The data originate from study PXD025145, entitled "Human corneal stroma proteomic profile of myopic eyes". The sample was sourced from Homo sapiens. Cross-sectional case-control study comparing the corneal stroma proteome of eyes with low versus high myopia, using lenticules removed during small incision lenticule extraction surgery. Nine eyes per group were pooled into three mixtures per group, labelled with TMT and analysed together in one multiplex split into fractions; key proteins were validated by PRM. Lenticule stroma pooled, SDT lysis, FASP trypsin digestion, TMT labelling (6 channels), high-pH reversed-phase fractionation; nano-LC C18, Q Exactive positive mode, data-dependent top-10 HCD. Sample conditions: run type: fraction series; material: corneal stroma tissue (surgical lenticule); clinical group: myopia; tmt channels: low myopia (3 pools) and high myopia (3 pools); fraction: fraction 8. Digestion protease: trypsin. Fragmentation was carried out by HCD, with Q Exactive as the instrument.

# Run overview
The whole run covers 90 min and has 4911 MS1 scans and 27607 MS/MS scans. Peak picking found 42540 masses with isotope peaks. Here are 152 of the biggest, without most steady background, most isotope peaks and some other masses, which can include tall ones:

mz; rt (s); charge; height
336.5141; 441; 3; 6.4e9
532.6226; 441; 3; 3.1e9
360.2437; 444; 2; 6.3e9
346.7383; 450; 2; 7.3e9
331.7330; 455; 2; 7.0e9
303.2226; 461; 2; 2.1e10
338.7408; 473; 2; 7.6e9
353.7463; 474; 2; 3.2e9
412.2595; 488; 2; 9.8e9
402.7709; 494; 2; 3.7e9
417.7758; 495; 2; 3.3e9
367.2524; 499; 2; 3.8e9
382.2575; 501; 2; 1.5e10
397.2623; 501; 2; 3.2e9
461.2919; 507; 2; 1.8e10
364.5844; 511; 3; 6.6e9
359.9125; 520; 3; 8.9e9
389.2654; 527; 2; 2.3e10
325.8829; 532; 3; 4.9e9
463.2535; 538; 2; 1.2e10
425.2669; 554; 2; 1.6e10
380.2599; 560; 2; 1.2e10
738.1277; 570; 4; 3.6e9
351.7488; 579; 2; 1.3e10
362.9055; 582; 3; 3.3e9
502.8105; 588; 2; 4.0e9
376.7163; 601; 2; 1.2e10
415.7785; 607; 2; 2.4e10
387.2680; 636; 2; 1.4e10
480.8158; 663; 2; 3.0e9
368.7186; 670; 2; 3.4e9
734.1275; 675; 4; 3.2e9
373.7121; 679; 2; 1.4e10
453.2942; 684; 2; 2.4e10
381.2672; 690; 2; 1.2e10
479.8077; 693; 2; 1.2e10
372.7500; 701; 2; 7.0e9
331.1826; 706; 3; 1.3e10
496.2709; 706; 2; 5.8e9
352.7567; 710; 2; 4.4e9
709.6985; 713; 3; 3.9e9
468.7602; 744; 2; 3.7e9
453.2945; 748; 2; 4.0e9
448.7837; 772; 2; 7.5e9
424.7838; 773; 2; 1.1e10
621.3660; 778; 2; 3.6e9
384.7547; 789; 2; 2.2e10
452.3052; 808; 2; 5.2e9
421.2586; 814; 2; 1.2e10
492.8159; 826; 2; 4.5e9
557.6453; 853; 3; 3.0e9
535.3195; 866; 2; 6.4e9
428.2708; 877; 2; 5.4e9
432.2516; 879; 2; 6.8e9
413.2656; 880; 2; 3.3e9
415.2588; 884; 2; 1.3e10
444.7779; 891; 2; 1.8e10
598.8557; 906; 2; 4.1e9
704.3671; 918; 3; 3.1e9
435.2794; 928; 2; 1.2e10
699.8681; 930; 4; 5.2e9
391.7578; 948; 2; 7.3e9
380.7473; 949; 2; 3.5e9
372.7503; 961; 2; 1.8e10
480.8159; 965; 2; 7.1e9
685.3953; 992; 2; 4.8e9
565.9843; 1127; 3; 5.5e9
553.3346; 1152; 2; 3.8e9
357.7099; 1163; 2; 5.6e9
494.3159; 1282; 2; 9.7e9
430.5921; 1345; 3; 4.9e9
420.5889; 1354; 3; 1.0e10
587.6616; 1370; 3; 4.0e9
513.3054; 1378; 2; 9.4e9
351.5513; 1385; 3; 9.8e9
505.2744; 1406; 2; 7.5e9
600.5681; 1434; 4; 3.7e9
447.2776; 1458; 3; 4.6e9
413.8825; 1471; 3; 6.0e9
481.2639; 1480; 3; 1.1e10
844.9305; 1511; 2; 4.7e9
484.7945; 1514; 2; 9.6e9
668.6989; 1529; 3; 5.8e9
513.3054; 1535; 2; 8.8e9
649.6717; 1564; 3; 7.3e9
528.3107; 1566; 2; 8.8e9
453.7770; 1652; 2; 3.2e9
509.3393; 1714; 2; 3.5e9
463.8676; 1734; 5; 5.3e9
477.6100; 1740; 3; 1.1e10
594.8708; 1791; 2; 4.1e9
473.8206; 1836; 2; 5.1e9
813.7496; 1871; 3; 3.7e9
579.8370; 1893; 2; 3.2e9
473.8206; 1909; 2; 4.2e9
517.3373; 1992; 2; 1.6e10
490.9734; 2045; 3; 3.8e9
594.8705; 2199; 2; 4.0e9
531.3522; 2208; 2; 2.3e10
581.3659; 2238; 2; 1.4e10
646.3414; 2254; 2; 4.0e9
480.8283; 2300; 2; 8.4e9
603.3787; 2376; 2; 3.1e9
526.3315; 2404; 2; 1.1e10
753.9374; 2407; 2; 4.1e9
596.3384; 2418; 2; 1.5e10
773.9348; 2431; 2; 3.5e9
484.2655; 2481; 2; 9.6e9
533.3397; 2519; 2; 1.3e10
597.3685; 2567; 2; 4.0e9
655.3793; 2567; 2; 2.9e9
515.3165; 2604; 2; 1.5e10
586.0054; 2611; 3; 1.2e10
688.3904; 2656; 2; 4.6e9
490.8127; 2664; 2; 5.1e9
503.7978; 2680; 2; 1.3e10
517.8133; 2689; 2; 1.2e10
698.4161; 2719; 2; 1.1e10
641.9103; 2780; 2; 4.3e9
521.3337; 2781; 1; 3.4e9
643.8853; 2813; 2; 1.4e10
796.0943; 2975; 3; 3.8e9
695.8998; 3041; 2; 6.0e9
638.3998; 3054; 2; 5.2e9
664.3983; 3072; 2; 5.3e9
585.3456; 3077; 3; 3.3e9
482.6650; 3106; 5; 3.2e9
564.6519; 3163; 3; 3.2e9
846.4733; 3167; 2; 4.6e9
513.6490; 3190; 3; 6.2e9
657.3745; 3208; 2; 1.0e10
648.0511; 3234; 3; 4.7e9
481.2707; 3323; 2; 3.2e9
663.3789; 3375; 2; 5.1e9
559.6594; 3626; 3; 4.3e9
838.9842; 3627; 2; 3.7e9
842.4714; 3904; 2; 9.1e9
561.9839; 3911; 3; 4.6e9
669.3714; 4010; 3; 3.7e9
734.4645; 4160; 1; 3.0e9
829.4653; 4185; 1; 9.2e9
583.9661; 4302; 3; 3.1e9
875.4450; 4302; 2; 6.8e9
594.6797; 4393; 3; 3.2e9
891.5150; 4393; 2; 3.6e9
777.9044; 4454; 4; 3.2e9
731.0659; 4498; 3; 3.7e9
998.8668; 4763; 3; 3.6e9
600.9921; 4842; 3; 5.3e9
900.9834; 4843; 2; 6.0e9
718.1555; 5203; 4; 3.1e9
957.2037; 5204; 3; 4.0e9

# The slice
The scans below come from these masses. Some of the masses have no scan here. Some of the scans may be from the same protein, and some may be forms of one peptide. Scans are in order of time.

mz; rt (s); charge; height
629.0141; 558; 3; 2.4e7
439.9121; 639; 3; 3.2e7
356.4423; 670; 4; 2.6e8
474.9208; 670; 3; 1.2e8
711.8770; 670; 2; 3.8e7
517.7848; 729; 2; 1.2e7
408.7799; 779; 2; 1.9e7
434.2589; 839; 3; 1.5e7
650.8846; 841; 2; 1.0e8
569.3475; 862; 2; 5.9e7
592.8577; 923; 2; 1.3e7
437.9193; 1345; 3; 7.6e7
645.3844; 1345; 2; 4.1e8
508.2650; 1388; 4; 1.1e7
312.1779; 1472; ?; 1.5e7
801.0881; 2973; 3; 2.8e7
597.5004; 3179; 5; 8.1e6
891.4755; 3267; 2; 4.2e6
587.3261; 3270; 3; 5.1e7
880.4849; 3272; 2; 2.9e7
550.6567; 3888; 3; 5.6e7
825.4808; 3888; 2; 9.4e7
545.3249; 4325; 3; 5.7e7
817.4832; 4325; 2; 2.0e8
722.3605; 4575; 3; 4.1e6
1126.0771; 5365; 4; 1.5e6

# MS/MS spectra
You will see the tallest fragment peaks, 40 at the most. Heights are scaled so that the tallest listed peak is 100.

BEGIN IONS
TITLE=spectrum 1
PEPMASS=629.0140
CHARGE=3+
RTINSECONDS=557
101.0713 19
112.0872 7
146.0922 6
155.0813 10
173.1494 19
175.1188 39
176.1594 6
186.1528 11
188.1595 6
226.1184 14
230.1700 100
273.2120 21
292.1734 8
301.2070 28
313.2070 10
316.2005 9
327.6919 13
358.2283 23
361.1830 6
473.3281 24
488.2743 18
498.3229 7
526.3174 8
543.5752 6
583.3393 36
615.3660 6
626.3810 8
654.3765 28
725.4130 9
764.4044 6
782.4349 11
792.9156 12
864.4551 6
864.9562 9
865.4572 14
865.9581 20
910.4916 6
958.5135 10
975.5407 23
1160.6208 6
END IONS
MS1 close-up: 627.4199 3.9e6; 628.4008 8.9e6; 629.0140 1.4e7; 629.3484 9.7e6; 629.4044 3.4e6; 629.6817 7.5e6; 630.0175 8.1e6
Suggested sequence: RGPPGLFGQK[TMT6plex]GDDGVR, 65%
Protein: Collagen alpha-3(V) chain (COL5A3, P25940), if the peptide is right
Ion assignments: intact tag 230.1700, y1 175.1188, b11-NH3^2 654.3765, y7 975.5407, y15^2 iso2 865.9581, immonium Q 101.0713, y7^2 488.2743, y15^2 iso1 865.4572, b8 782.4349, y7-NH3 958.5135, b7 725.4130, y15^2 864.9562, immonium R-NH3 112.0872, b9 910.4916, y9 1160.6208

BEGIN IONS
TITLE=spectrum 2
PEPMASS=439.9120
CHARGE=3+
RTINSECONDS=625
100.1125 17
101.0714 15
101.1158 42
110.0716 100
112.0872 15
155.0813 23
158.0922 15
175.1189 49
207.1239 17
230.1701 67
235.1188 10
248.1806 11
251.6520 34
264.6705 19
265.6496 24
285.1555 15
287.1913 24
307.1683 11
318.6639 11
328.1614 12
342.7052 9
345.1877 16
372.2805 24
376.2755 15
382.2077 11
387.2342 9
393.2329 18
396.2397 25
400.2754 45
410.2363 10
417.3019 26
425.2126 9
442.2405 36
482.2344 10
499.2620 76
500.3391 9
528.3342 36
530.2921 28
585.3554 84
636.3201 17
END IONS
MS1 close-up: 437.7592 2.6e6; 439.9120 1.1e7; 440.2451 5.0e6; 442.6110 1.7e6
Suggested sequence: [TMT6plex]-GLQGPHGPP[Oxidation]GR, 75%
Protein: Collagen alpha-3(V) chain (COL5A3, P25940), if the peptide is right
Ion assignments: immonium H 110.0716, b4 585.3554, y5 499.2620, intact tag 230.1701, y1 175.1189, b2 400.2754, b3 528.3342, y4 442.2405, a2 372.2805, b1 287.1913, int GP 155.0813, int PH-CO 207.1239, y6 636.3201, y3 345.1877, immonium Q 101.0714, y1-NH3 158.0922, immonium R-NH3 112.0872, y3-NH3 328.1614, y6^2 318.6639, b6^2 410.2363, int PH 235.1188, y5-NH3 482.2344, y4-NH3 425.2126, a3 500.3391

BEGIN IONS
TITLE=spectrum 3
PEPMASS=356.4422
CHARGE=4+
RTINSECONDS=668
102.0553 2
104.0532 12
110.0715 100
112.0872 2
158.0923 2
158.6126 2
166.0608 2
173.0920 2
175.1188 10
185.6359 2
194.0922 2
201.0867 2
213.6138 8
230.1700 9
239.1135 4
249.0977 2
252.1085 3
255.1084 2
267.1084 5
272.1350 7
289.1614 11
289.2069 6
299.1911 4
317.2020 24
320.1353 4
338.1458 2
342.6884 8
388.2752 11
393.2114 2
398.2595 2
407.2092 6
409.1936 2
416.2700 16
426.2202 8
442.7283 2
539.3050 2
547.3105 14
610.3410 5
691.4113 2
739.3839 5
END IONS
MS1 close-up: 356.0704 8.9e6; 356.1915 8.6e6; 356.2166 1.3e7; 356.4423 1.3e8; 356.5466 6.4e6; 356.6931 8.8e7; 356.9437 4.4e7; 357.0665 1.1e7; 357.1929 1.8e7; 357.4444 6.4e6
Suggested sequence: [TMT6plex]-SVMHEALHNR, 99%
Protein: Immunoglobulin heavy constant gamma 3 (IGHG3, P01860)
Ion assignments: immonium H 110.0715, b1 317.2020, b2 416.2700, b3 547.3105, immonium M 104.0532, y2 289.1614, a2 388.2752, y1 175.1188, intact tag 230.1700, y3 426.2202, y3^2 213.6138, b4^2 342.6884, y2-NH3 272.1350, a1 289.2069, b5^2 407.2092, y5 610.3410, y6 739.3839, int HE 267.1084, int HE-CO 239.1135, int HEA-H2O 320.1353, int HN 252.1085, y4 539.3050, immonium R-NH3 112.0872, b6^2 442.7283, immonium E 102.0553, b2-H2O 398.2595, int HE-H2O 249.0977, y3-NH3 409.1936, y1-NH3 158.0923, int EA-CO 173.0920, int HEA 338.1458, int EA 201.0867

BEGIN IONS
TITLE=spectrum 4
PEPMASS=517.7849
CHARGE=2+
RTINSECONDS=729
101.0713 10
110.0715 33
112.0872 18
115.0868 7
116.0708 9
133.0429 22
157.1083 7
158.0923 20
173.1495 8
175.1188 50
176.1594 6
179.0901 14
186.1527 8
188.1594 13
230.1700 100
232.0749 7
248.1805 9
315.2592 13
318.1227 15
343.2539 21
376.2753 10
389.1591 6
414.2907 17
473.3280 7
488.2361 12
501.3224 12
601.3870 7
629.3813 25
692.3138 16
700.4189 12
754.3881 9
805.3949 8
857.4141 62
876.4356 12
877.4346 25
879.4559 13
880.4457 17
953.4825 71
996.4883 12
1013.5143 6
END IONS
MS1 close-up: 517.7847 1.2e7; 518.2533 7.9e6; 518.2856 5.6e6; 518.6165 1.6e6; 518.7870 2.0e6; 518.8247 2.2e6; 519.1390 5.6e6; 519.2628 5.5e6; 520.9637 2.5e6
Suggested sequence: [TMT6plex]-LASQAC[Carbamidomethyl]R, 98%
Protein: Coagulation factor XII (F12, P00748)
Ion assignments: intact tag 230.1700, y1 175.1188, b4 629.3813, immonium C(cam) 133.0429, b1 343.2539, y1-NH3 158.0923, immonium R-NH3 112.0872, b2 414.2907, y6 692.3138, y2-NH3 318.1227, a1 315.2592, b3 501.3224, b5 700.4189, immonium Q 101.0713, a3 473.3280, a4 601.3870, y1-H2O 157.1083, y3-NH3 389.1591

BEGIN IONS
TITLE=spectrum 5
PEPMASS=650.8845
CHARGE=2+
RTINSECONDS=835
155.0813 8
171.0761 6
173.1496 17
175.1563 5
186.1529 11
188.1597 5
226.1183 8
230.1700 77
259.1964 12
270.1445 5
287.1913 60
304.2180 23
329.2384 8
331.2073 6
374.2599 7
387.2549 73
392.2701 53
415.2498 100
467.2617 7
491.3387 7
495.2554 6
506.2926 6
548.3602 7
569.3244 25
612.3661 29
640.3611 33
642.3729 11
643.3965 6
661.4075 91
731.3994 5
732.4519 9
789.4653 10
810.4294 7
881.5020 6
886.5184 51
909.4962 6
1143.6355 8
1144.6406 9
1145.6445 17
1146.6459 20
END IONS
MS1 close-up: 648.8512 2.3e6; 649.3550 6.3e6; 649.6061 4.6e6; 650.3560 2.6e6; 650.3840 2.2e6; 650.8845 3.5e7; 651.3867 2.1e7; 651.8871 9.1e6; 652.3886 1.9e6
Suggested sequence: [TMT6plex]-GQPGAVGEK[TMT6plex], 98%
Protein: Collagen alpha-3(V) chain (COL5A3, P25940)
Ion assignments: b2 415.2498, y4 661.4075, intact tag 230.1700, a2 387.2549, b1 287.1913, y7 886.5184, b5 640.3611, a5 612.3661, b4 569.3244, a1 259.1964, prec-NH3^2 642.3729, y6 789.4653, y5 732.4519, int QP 226.1183, int PG 155.0813, y4^2 331.2073, y4-H2O 643.3965

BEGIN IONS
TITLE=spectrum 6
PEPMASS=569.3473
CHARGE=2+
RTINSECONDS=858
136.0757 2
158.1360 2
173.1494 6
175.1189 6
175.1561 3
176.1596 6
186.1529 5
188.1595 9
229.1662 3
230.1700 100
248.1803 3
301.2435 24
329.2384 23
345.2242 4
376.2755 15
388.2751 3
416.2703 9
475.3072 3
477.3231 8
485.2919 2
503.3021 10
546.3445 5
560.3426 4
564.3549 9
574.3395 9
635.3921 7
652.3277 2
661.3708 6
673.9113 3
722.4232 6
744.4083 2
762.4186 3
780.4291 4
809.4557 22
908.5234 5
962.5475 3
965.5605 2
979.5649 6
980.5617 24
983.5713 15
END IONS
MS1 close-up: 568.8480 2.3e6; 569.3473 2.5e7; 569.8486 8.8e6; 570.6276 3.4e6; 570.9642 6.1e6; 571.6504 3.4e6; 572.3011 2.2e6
Suggested sequence: [TMT6plex]-VSSASTK[TMT6plex], 40% or [TMT6plex]-VSSSATK[TMT6plex], 35%
The peaks leave doubt about the order of one residue pair.
Ion assignments (best match): intact tag 230.1700, a1 301.2435, b1 329.2384, y6 809.4557, y1 376.2755, b3 503.3021, b4 574.3395, y3 564.3549, b2 416.2703, y2 477.3231, y4 635.3921, b5 661.3708, y5 722.4232, y3-H2O 546.3445, prec-H2O^2 560.3426, a3 475.3072, a2 388.2751, b6 762.4186, b3-H2O 485.2919, b6-H2O 744.4083

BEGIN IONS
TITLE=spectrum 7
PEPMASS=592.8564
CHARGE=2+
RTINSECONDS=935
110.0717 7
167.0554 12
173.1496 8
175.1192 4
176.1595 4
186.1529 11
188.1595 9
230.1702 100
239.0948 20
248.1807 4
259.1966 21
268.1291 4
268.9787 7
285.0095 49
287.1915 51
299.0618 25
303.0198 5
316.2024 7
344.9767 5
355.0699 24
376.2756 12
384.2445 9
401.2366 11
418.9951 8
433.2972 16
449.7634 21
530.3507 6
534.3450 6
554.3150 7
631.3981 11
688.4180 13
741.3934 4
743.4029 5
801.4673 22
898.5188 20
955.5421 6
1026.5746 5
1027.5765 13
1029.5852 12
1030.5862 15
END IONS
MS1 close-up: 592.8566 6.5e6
Suggested sequence: [TMT6plex]-GPP[Oxidation]GPTGK[TMT6plex], 90%
Protein: Collagen alpha-3(V) chain (COL5A3, P25940) (or a close relative)
Ion assignments: intact tag 230.1702, b1 287.1915, y6 801.4673, a1 259.1966, y7^2 449.7634, y7 898.5188, y2 433.2972, y5 688.4180, y1 376.2756, y4 631.3981, y6^2 401.2366, b2 384.2445, b4 554.3150, y4^2 316.2024, y3 534.3450, int PP[Oxidation]G 268.1291

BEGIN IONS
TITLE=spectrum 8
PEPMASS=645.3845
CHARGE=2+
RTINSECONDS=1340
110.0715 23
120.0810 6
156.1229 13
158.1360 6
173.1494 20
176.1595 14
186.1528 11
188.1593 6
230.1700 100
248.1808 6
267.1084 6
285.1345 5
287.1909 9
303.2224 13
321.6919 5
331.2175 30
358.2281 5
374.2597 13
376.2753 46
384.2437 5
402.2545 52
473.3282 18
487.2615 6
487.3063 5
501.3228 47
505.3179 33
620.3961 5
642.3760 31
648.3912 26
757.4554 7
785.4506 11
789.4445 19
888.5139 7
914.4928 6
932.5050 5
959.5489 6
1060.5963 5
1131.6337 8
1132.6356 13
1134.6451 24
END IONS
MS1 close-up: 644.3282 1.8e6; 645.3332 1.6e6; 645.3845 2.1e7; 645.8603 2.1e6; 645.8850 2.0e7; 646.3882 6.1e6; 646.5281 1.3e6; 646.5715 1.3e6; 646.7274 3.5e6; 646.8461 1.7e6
Suggested sequence: [TMT6plex]-TGLFHEK[TMT6plex], 70%
Ion assignments: intact tag 230.1700, b3 501.3228, y1 376.2753, y2 505.3179, y3 642.3760, b1 331.2175, b4 648.3912, immonium H 110.0715, y4 789.4445, a3 473.3282, a1 303.2224, b5 785.4506, a5 757.4554, immonium F 120.0810, y6 959.5489, b6 914.4928, int HE 267.1084, a4 620.3961, int FH 285.1345, y2-H2O 487.3063

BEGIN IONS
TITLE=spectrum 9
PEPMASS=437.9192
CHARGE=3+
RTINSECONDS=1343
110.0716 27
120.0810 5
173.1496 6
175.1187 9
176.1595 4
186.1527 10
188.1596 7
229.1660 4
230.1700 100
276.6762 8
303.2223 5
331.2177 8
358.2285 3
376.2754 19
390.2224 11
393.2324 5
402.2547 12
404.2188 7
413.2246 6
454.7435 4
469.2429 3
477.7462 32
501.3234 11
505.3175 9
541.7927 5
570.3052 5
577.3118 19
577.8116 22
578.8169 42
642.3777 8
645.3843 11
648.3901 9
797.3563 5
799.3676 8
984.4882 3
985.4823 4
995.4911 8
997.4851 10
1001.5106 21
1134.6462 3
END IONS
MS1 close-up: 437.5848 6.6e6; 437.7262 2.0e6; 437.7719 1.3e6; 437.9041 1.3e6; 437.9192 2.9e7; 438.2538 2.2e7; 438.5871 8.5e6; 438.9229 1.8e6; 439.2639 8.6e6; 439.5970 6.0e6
Suggested sequence: [TMT6plex]-TGLFEHK[TMT6plex] plus a sodium ion in place of a proton (+21.982 Da), site not determined, 55%
Protein: Ankyrin-2 (ANK2, Q01484), if the peptide is right
Ion assignments: intact tag 230.1700, immonium H 110.0716, y1 376.2754, b3 501.3234, b4 648.3901, b1 331.2177, immonium F 120.0810, a1 303.2223

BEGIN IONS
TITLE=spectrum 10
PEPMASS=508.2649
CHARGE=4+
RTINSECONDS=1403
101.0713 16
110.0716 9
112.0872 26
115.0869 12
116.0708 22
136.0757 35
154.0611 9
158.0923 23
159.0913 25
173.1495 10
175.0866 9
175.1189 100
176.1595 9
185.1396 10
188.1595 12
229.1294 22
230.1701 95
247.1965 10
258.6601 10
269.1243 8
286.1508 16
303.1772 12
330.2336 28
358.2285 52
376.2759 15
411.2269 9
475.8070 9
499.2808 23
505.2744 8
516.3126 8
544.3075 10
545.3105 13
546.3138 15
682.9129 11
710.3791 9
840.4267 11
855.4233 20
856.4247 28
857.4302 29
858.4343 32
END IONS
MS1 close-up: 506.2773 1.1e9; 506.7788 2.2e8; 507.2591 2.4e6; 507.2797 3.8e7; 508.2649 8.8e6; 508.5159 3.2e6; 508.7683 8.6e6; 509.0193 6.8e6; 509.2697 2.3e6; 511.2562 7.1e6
Suggested sequence: unknown

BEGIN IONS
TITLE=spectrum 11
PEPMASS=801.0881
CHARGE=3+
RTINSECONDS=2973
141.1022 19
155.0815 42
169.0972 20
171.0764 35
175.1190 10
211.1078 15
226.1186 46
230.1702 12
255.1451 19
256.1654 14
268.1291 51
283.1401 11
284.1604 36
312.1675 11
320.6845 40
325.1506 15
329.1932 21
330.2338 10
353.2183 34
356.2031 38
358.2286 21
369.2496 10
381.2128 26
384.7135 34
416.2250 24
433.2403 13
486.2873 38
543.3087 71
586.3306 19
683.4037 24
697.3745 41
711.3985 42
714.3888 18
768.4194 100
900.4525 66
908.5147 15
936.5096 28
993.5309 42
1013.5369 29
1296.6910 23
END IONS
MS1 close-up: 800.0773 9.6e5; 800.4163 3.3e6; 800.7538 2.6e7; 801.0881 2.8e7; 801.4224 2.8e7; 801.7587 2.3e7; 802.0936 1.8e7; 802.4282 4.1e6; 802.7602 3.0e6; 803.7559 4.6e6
Suggested sequence: [TMT6plex]-GEPGPDGPPGRTGPMGARGPPGR with an M+2 precursor, 60% or [TMT6plex]-QQFRK[TMT6plex]FC[Carbamidomethyl]YQETPGPR with an M+1 precursor, 5%
Different peptides fit this precursor.
Protein: Collagen alpha-3(V) chain (COL5A3, P25940), if the peptide is right
Ion assignments (best match): y3 329.1932, intact tag 230.1702, y3-NH3 312.1675, y1 175.1190

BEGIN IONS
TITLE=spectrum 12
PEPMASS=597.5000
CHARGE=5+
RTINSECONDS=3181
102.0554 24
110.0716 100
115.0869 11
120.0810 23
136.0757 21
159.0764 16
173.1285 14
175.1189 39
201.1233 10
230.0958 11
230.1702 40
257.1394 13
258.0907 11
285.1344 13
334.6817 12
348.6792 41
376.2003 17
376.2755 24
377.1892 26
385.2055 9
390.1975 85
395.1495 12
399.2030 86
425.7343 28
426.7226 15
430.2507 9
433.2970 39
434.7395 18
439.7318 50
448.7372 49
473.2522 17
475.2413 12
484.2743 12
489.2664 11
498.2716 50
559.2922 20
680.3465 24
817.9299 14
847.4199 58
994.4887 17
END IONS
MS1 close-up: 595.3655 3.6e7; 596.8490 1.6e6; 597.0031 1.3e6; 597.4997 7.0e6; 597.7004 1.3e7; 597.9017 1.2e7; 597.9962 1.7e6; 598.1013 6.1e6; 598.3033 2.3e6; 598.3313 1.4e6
Suggested sequence: [TMT6plex]-AEEHTVVLTVTGEPC[Carbamidomethyl]HFPFQYHR, 90%
Protein: Coagulation factor XII (F12, P00748)
Ion assignments: immonium H 110.0716, b5^2 399.2030, b5-H2O^2 390.1975, y6 847.4199, b6-H2O^2 439.7318, b7^2 498.2716, b6^2 448.7372, b4^2 348.6792, intact tag 230.1702, y1 175.1189, immonium E 102.0554, immonium F 120.0810, immonium Y 136.0757, b3 559.2922, y7 994.4887, int TG 159.0764, int TV-CO 173.1285, int HF 285.1344, int HF-CO 257.1394, y3 475.2413, int PC[Carbamidomethyl]H 395.1495, int PC[Carbamidomethyl] 258.0907, b7-H2O^2 489.2664, int PC[Carbamidomethyl]-CO 230.0958, int TV 201.1233, b2 430.2507

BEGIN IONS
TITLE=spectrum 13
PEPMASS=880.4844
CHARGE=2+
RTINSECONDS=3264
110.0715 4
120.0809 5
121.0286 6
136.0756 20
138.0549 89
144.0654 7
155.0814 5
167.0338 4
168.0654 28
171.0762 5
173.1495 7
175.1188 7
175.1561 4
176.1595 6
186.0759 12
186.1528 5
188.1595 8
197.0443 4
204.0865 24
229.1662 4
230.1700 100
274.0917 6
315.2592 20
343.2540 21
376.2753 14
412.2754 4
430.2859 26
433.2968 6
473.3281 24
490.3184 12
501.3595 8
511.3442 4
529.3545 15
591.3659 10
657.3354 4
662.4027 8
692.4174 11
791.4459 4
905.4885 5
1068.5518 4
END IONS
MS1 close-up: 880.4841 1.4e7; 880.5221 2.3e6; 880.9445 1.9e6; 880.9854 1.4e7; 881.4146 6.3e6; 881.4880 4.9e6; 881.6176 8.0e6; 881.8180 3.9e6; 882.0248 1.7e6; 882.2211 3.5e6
Suggested sequence: [TMT6plex]-ISVYYNEATGGK[TMT6plex], 99%
Protein: Tubulin beta chain (TUBB, P07437)
Ion assignments: intact tag 230.1700, b2 430.2859, b1 343.2540, a1 315.2592, immonium Y 136.0756, b3 529.3545, y1 376.2753, y3 490.3184, b4 692.4174, y4 591.3659, a3 501.3595, y5 662.4027, y2 433.2968, y7 905.4885, b2-H2O 412.2754, b3-H2O 511.3442, y8 1068.5518, y10-NH3^2 657.3354, y6 791.4459

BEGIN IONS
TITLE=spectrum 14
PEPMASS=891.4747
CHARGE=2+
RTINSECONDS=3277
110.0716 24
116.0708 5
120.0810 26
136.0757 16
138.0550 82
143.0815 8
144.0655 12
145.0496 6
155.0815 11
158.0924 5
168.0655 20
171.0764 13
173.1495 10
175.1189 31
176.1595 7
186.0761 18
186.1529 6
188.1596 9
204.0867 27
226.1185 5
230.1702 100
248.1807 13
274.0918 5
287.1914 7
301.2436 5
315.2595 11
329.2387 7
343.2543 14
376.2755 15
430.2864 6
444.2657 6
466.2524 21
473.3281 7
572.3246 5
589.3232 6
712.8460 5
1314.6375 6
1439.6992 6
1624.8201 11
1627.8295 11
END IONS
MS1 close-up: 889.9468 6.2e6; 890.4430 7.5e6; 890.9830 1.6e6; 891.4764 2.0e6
Suggested sequence: [TMT6plex]-ISVYYNEATGGK[TMT6plex] with a sodium ion in place of a proton (+21.982 Da); the site is not settled, 40%
Protein: Tubulin beta chain (TUBB, P07437), if the peptide is right
Ion assignments: intact tag 230.1702, immonium Y 136.0757, y1 376.2755, b1 343.2543, a1 315.2595, b2 430.2864, y11 1439.6992

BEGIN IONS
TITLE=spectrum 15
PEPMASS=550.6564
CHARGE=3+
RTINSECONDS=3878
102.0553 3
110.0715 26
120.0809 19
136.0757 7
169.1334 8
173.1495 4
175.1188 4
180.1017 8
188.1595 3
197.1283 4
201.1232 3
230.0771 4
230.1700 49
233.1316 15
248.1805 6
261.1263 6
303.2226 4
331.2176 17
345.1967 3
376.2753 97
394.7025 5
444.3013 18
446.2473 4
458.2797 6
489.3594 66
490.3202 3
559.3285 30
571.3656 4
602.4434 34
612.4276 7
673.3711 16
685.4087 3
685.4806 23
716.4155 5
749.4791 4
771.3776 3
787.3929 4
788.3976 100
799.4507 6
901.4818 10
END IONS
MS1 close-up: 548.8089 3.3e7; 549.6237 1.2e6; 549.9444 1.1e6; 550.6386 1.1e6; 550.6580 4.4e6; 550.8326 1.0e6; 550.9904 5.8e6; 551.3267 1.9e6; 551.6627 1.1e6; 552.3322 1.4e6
Suggested sequence: [TMT6plex]-TLN[Deamidated]NDIM[Oxidation]LIK[TMT6plex], 98%
Protein: Serine protease 1 (PRSS1, P07477)
Ion assignments: b5 788.3976, y1 376.2753, y2 489.3594, intact tag 230.1700, y3 602.4434, b3 559.3285, y4-CH4SO 685.4806, b2 444.3013, b1 331.2176, b4 673.3711, int IM[Oxidation]-CO 233.1316, b6 901.4818, int IM[Oxidation] 261.1263, int N[Deamidated]N 230.0771, y4 749.4791, a1 303.2226, b5-NH3 771.3776

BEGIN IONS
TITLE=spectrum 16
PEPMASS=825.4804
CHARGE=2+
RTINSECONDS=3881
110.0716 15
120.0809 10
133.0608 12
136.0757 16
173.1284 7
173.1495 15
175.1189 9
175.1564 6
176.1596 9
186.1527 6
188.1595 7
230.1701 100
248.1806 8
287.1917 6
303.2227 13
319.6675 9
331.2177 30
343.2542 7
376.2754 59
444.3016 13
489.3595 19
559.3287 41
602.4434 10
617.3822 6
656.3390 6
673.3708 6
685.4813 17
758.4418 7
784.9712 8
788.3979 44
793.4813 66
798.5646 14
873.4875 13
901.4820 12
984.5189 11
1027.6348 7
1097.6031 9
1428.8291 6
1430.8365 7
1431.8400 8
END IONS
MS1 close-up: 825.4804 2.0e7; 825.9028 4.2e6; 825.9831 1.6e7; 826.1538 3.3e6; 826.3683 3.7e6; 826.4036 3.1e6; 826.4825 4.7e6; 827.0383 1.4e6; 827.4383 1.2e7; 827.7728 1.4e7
The same neutral mass as scan 15, in a different charge state and at about the same time. The peaks in common include scan 15's b2, b3, b4, b5, b6, y1, y2 and y3.
Suggested sequence: [TMT6plex]-TLN[Deamidated]NDIM[Oxidation]LIK[TMT6plex], 98%
Protein: Serine protease 1 (PRSS1, P07477)
Ion assignments: intact tag 230.1701, prec-CH4SO^2 793.4813, y1 376.2754, b5 788.3979, b3 559.3287, b1 331.2177, y2 489.3595, y4-CH4SO 685.4813, y5-CH4SO 798.5646, a6 873.4875, b2 444.3016, a1 303.2227, b6 901.4820, b7-CH4SO 984.5189, y3 602.4434, b8-CH4SO 1097.6031, y7-CH4SO 1027.6348, b4-NH3 656.3390, b4 673.3708

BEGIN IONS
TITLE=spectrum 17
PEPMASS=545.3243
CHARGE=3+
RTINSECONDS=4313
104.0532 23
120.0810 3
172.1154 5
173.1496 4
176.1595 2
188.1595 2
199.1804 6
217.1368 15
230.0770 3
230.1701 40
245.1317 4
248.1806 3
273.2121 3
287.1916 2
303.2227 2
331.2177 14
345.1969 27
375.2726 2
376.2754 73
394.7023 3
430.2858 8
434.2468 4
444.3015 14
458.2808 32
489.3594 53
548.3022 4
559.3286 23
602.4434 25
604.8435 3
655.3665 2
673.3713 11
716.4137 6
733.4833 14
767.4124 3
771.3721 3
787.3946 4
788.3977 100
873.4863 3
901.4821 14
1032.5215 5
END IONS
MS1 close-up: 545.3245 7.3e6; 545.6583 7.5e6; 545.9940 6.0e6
Relative to scan 16, this peptide measures about 16.00 Da lighter. The peaks in common include scan 16's b2, b3, b4, b5, b6, y1, y2 and y3.
Suggested sequence: [TMT6plex]-TLN[Deamidated]NDIMLIK[TMT6plex], 98%
Protein: Serine protease 1 (PRSS1, P07477)
Ion assignments: b5 788.3977, y1 376.2754, y2 489.3594, intact tag 230.1701, y3 602.4434, immonium M 104.0532, b3 559.3286, int IM-CO 217.1368, b1 331.2177, b6 901.4821, b2 444.3015, y4 733.4833, b4 673.3713, b7 1032.5215, int IM 245.1317, int N[Deamidated]N 230.0770, a6 873.4863, b5-NH3 771.3721, a1 303.2227, b4-H2O 655.3665

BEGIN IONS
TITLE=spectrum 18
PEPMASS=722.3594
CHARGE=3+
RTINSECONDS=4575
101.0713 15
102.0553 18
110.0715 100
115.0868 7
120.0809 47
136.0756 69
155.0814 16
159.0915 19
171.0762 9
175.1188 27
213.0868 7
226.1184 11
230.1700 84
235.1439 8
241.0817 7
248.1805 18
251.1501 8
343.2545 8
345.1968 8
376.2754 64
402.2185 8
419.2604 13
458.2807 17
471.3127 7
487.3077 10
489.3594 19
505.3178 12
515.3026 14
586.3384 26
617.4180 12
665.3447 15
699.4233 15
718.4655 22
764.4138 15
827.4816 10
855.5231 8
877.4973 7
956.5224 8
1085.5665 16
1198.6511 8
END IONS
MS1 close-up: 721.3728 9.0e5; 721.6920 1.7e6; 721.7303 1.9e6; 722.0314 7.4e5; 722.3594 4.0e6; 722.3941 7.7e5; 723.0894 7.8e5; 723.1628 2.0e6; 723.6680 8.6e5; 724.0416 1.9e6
Suggested sequence: unidentified

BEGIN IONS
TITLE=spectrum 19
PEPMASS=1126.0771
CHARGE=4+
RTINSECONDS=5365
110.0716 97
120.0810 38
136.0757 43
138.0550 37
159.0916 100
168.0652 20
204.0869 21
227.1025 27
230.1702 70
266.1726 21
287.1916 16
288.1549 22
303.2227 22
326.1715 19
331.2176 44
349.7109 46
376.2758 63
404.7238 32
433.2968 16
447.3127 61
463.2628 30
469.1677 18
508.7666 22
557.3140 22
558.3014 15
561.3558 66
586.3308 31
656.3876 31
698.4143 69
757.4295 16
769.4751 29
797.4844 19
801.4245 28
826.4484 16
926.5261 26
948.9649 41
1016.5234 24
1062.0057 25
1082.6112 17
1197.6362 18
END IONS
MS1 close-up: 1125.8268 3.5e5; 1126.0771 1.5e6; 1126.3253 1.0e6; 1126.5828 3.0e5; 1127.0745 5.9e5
Suggested sequence: [TMT6plex]-TPEVTC[Carbamidomethyl]VVVDVSHEDPEVQ[Deamidated]FK[TMT6plex]WYVDGVEVHNAK[TMT6plex] with an M+1 precursor, 50% or [TMT6plex]-TPEVTC[Carbamidomethyl]VVVDVSHEDPEVQFK[TMT6plex]WYVDGVEVHNAK[TMT6plex] with an M+2 precursor, 40%
Either deamidation, or the instrument picked a heavier isotope.
Protein: Immunoglobulin heavy constant gamma 3 (IGHG3, P01860)
Ion assignments (best match): immonium W 159.0916, immonium H 110.0716, intact tag 230.1702, y4 698.4143, y3 561.3558, y1 376.2758, y2 447.3127, y4^2 349.7109, b1 331.2176, immonium Y 136.0757, b15^2 948.9649, immonium F 120.0810, b4 656.3876, int PE 227.1025, y6 926.5261, b17^2 1062.0057, b7 1016.5234, b3 557.3140, a1 303.2227, int PEV 326.1715, y5 797.4844, y9 1197.6362, int SHED 469.1677, y8 1082.6112, b5 757.4295

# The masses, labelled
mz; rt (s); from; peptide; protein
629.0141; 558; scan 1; RGPPGLFGQK[TMT6plex]GDDGVR (uncertain); COL5A3, if the peptide is right
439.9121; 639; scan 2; [TMT6plex]-GLQGPHGPP[Oxidation]GR (uncertain); COL5A3, if the peptide is right
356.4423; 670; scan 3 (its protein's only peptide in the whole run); [TMT6plex]-SVMHEALHNR; IGHG3 (rests on one peptide)
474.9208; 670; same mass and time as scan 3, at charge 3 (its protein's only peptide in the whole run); [TMT6plex]-SVMHEALHNR; IGHG3 (rests on one peptide)
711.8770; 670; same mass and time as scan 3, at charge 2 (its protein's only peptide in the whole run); [TMT6plex]-SVMHEALHNR; IGHG3 (rests on one peptide)
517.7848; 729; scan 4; [TMT6plex]-LASQAC[Carbamidomethyl]R; F12
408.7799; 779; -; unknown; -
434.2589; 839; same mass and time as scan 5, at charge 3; [TMT6plex]-GQPGAVGEK[TMT6plex]; COL5A3
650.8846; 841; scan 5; [TMT6plex]-GQPGAVGEK[TMT6plex]; COL5A3
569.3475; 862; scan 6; [TMT6plex]-VSSASTK[TMT6plex] (only a guess); -
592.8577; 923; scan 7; [TMT6plex]-GPP[Oxidation]GPTGK[TMT6plex]; COL5A3 (or a close relative)
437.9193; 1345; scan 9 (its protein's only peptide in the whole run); [TMT6plex]-TGLFEHK[TMT6plex] + a sodium ion in place of a proton (+21.982 Da) (site open) (uncertain); ANK2, if the peptide is right (rests on one peptide)
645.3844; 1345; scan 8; [TMT6plex]-TGLFHEK[TMT6plex] (uncertain); -
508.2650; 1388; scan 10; unknown; -
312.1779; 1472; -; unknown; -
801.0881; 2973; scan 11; [TMT6plex]-GEPGPDGPPGRTGPMGARGPPGR with an M+2 precursor (uncertain); COL5A3, if the peptide is right
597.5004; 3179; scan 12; [TMT6plex]-AEEHTVVLTVTGEPC[Carbamidomethyl]HFPFQYHR; F12
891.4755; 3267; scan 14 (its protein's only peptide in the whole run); [TMT6plex]-ISVYYNEATGGK[TMT6plex] plus a sodium ion in place of a proton (+21.982 Da), site not determined (only a guess); TUBB, if the peptide is right (rests on one peptide)
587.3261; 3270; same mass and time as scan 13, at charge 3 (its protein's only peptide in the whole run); [TMT6plex]-ISVYYNEATGGK[TMT6plex]; TUBB (rests on one peptide)
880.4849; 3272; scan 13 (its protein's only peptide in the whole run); [TMT6plex]-ISVYYNEATGGK[TMT6plex]; TUBB (rests on one peptide)
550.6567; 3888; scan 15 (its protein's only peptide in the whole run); [TMT6plex]-TLN[Deamidated]NDIM[Oxidation]LIK[TMT6plex]; PRSS1 (rests on one peptide)
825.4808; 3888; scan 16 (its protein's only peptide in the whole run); [TMT6plex]-TLN[Deamidated]NDIM[Oxidation]LIK[TMT6plex]; PRSS1 (rests on one peptide)
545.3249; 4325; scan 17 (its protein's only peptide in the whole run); [TMT6plex]-TLN[Deamidated]NDIMLIK[TMT6plex]; PRSS1 (rests on one peptide)
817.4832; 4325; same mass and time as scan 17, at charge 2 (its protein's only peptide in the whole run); [TMT6plex]-TLN[Deamidated]NDIMLIK[TMT6plex]; PRSS1 (rests on one peptide)
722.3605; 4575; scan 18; unknown; -
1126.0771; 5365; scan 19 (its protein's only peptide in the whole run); [TMT6plex]-TPEVTC[Carbamidomethyl]VVVDVSHEDPEVQ[Deamidated]FK[TMT6plex]WYVDGVEVHNAK[TMT6plex] with an M+1 precursor (uncertain); IGHG3 (rests on one peptide)

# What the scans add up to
- Scans 3 and 19: 2 peptides of Immunoglobulin heavy constant gamma 3 (IGHG3, P01860). These scans cover residues 186-218 and 356-365 of its 446 residues.
- Scans 4 and 12: 2 peptides of Coagulation factor XII (F12, P00748). These scans cover residues 33-55 and 173-179 of its 615 residues.
- Scans 5 and 7: 2 peptides of Collagen alpha-3(V) chain (COL5A3, P25940). These scans cover residues 1046-1053 and 1196-1204 of its 1745 residues. 1 of the peptides could also come from a close relative. Scans 1, 2 and 11 may belong here too.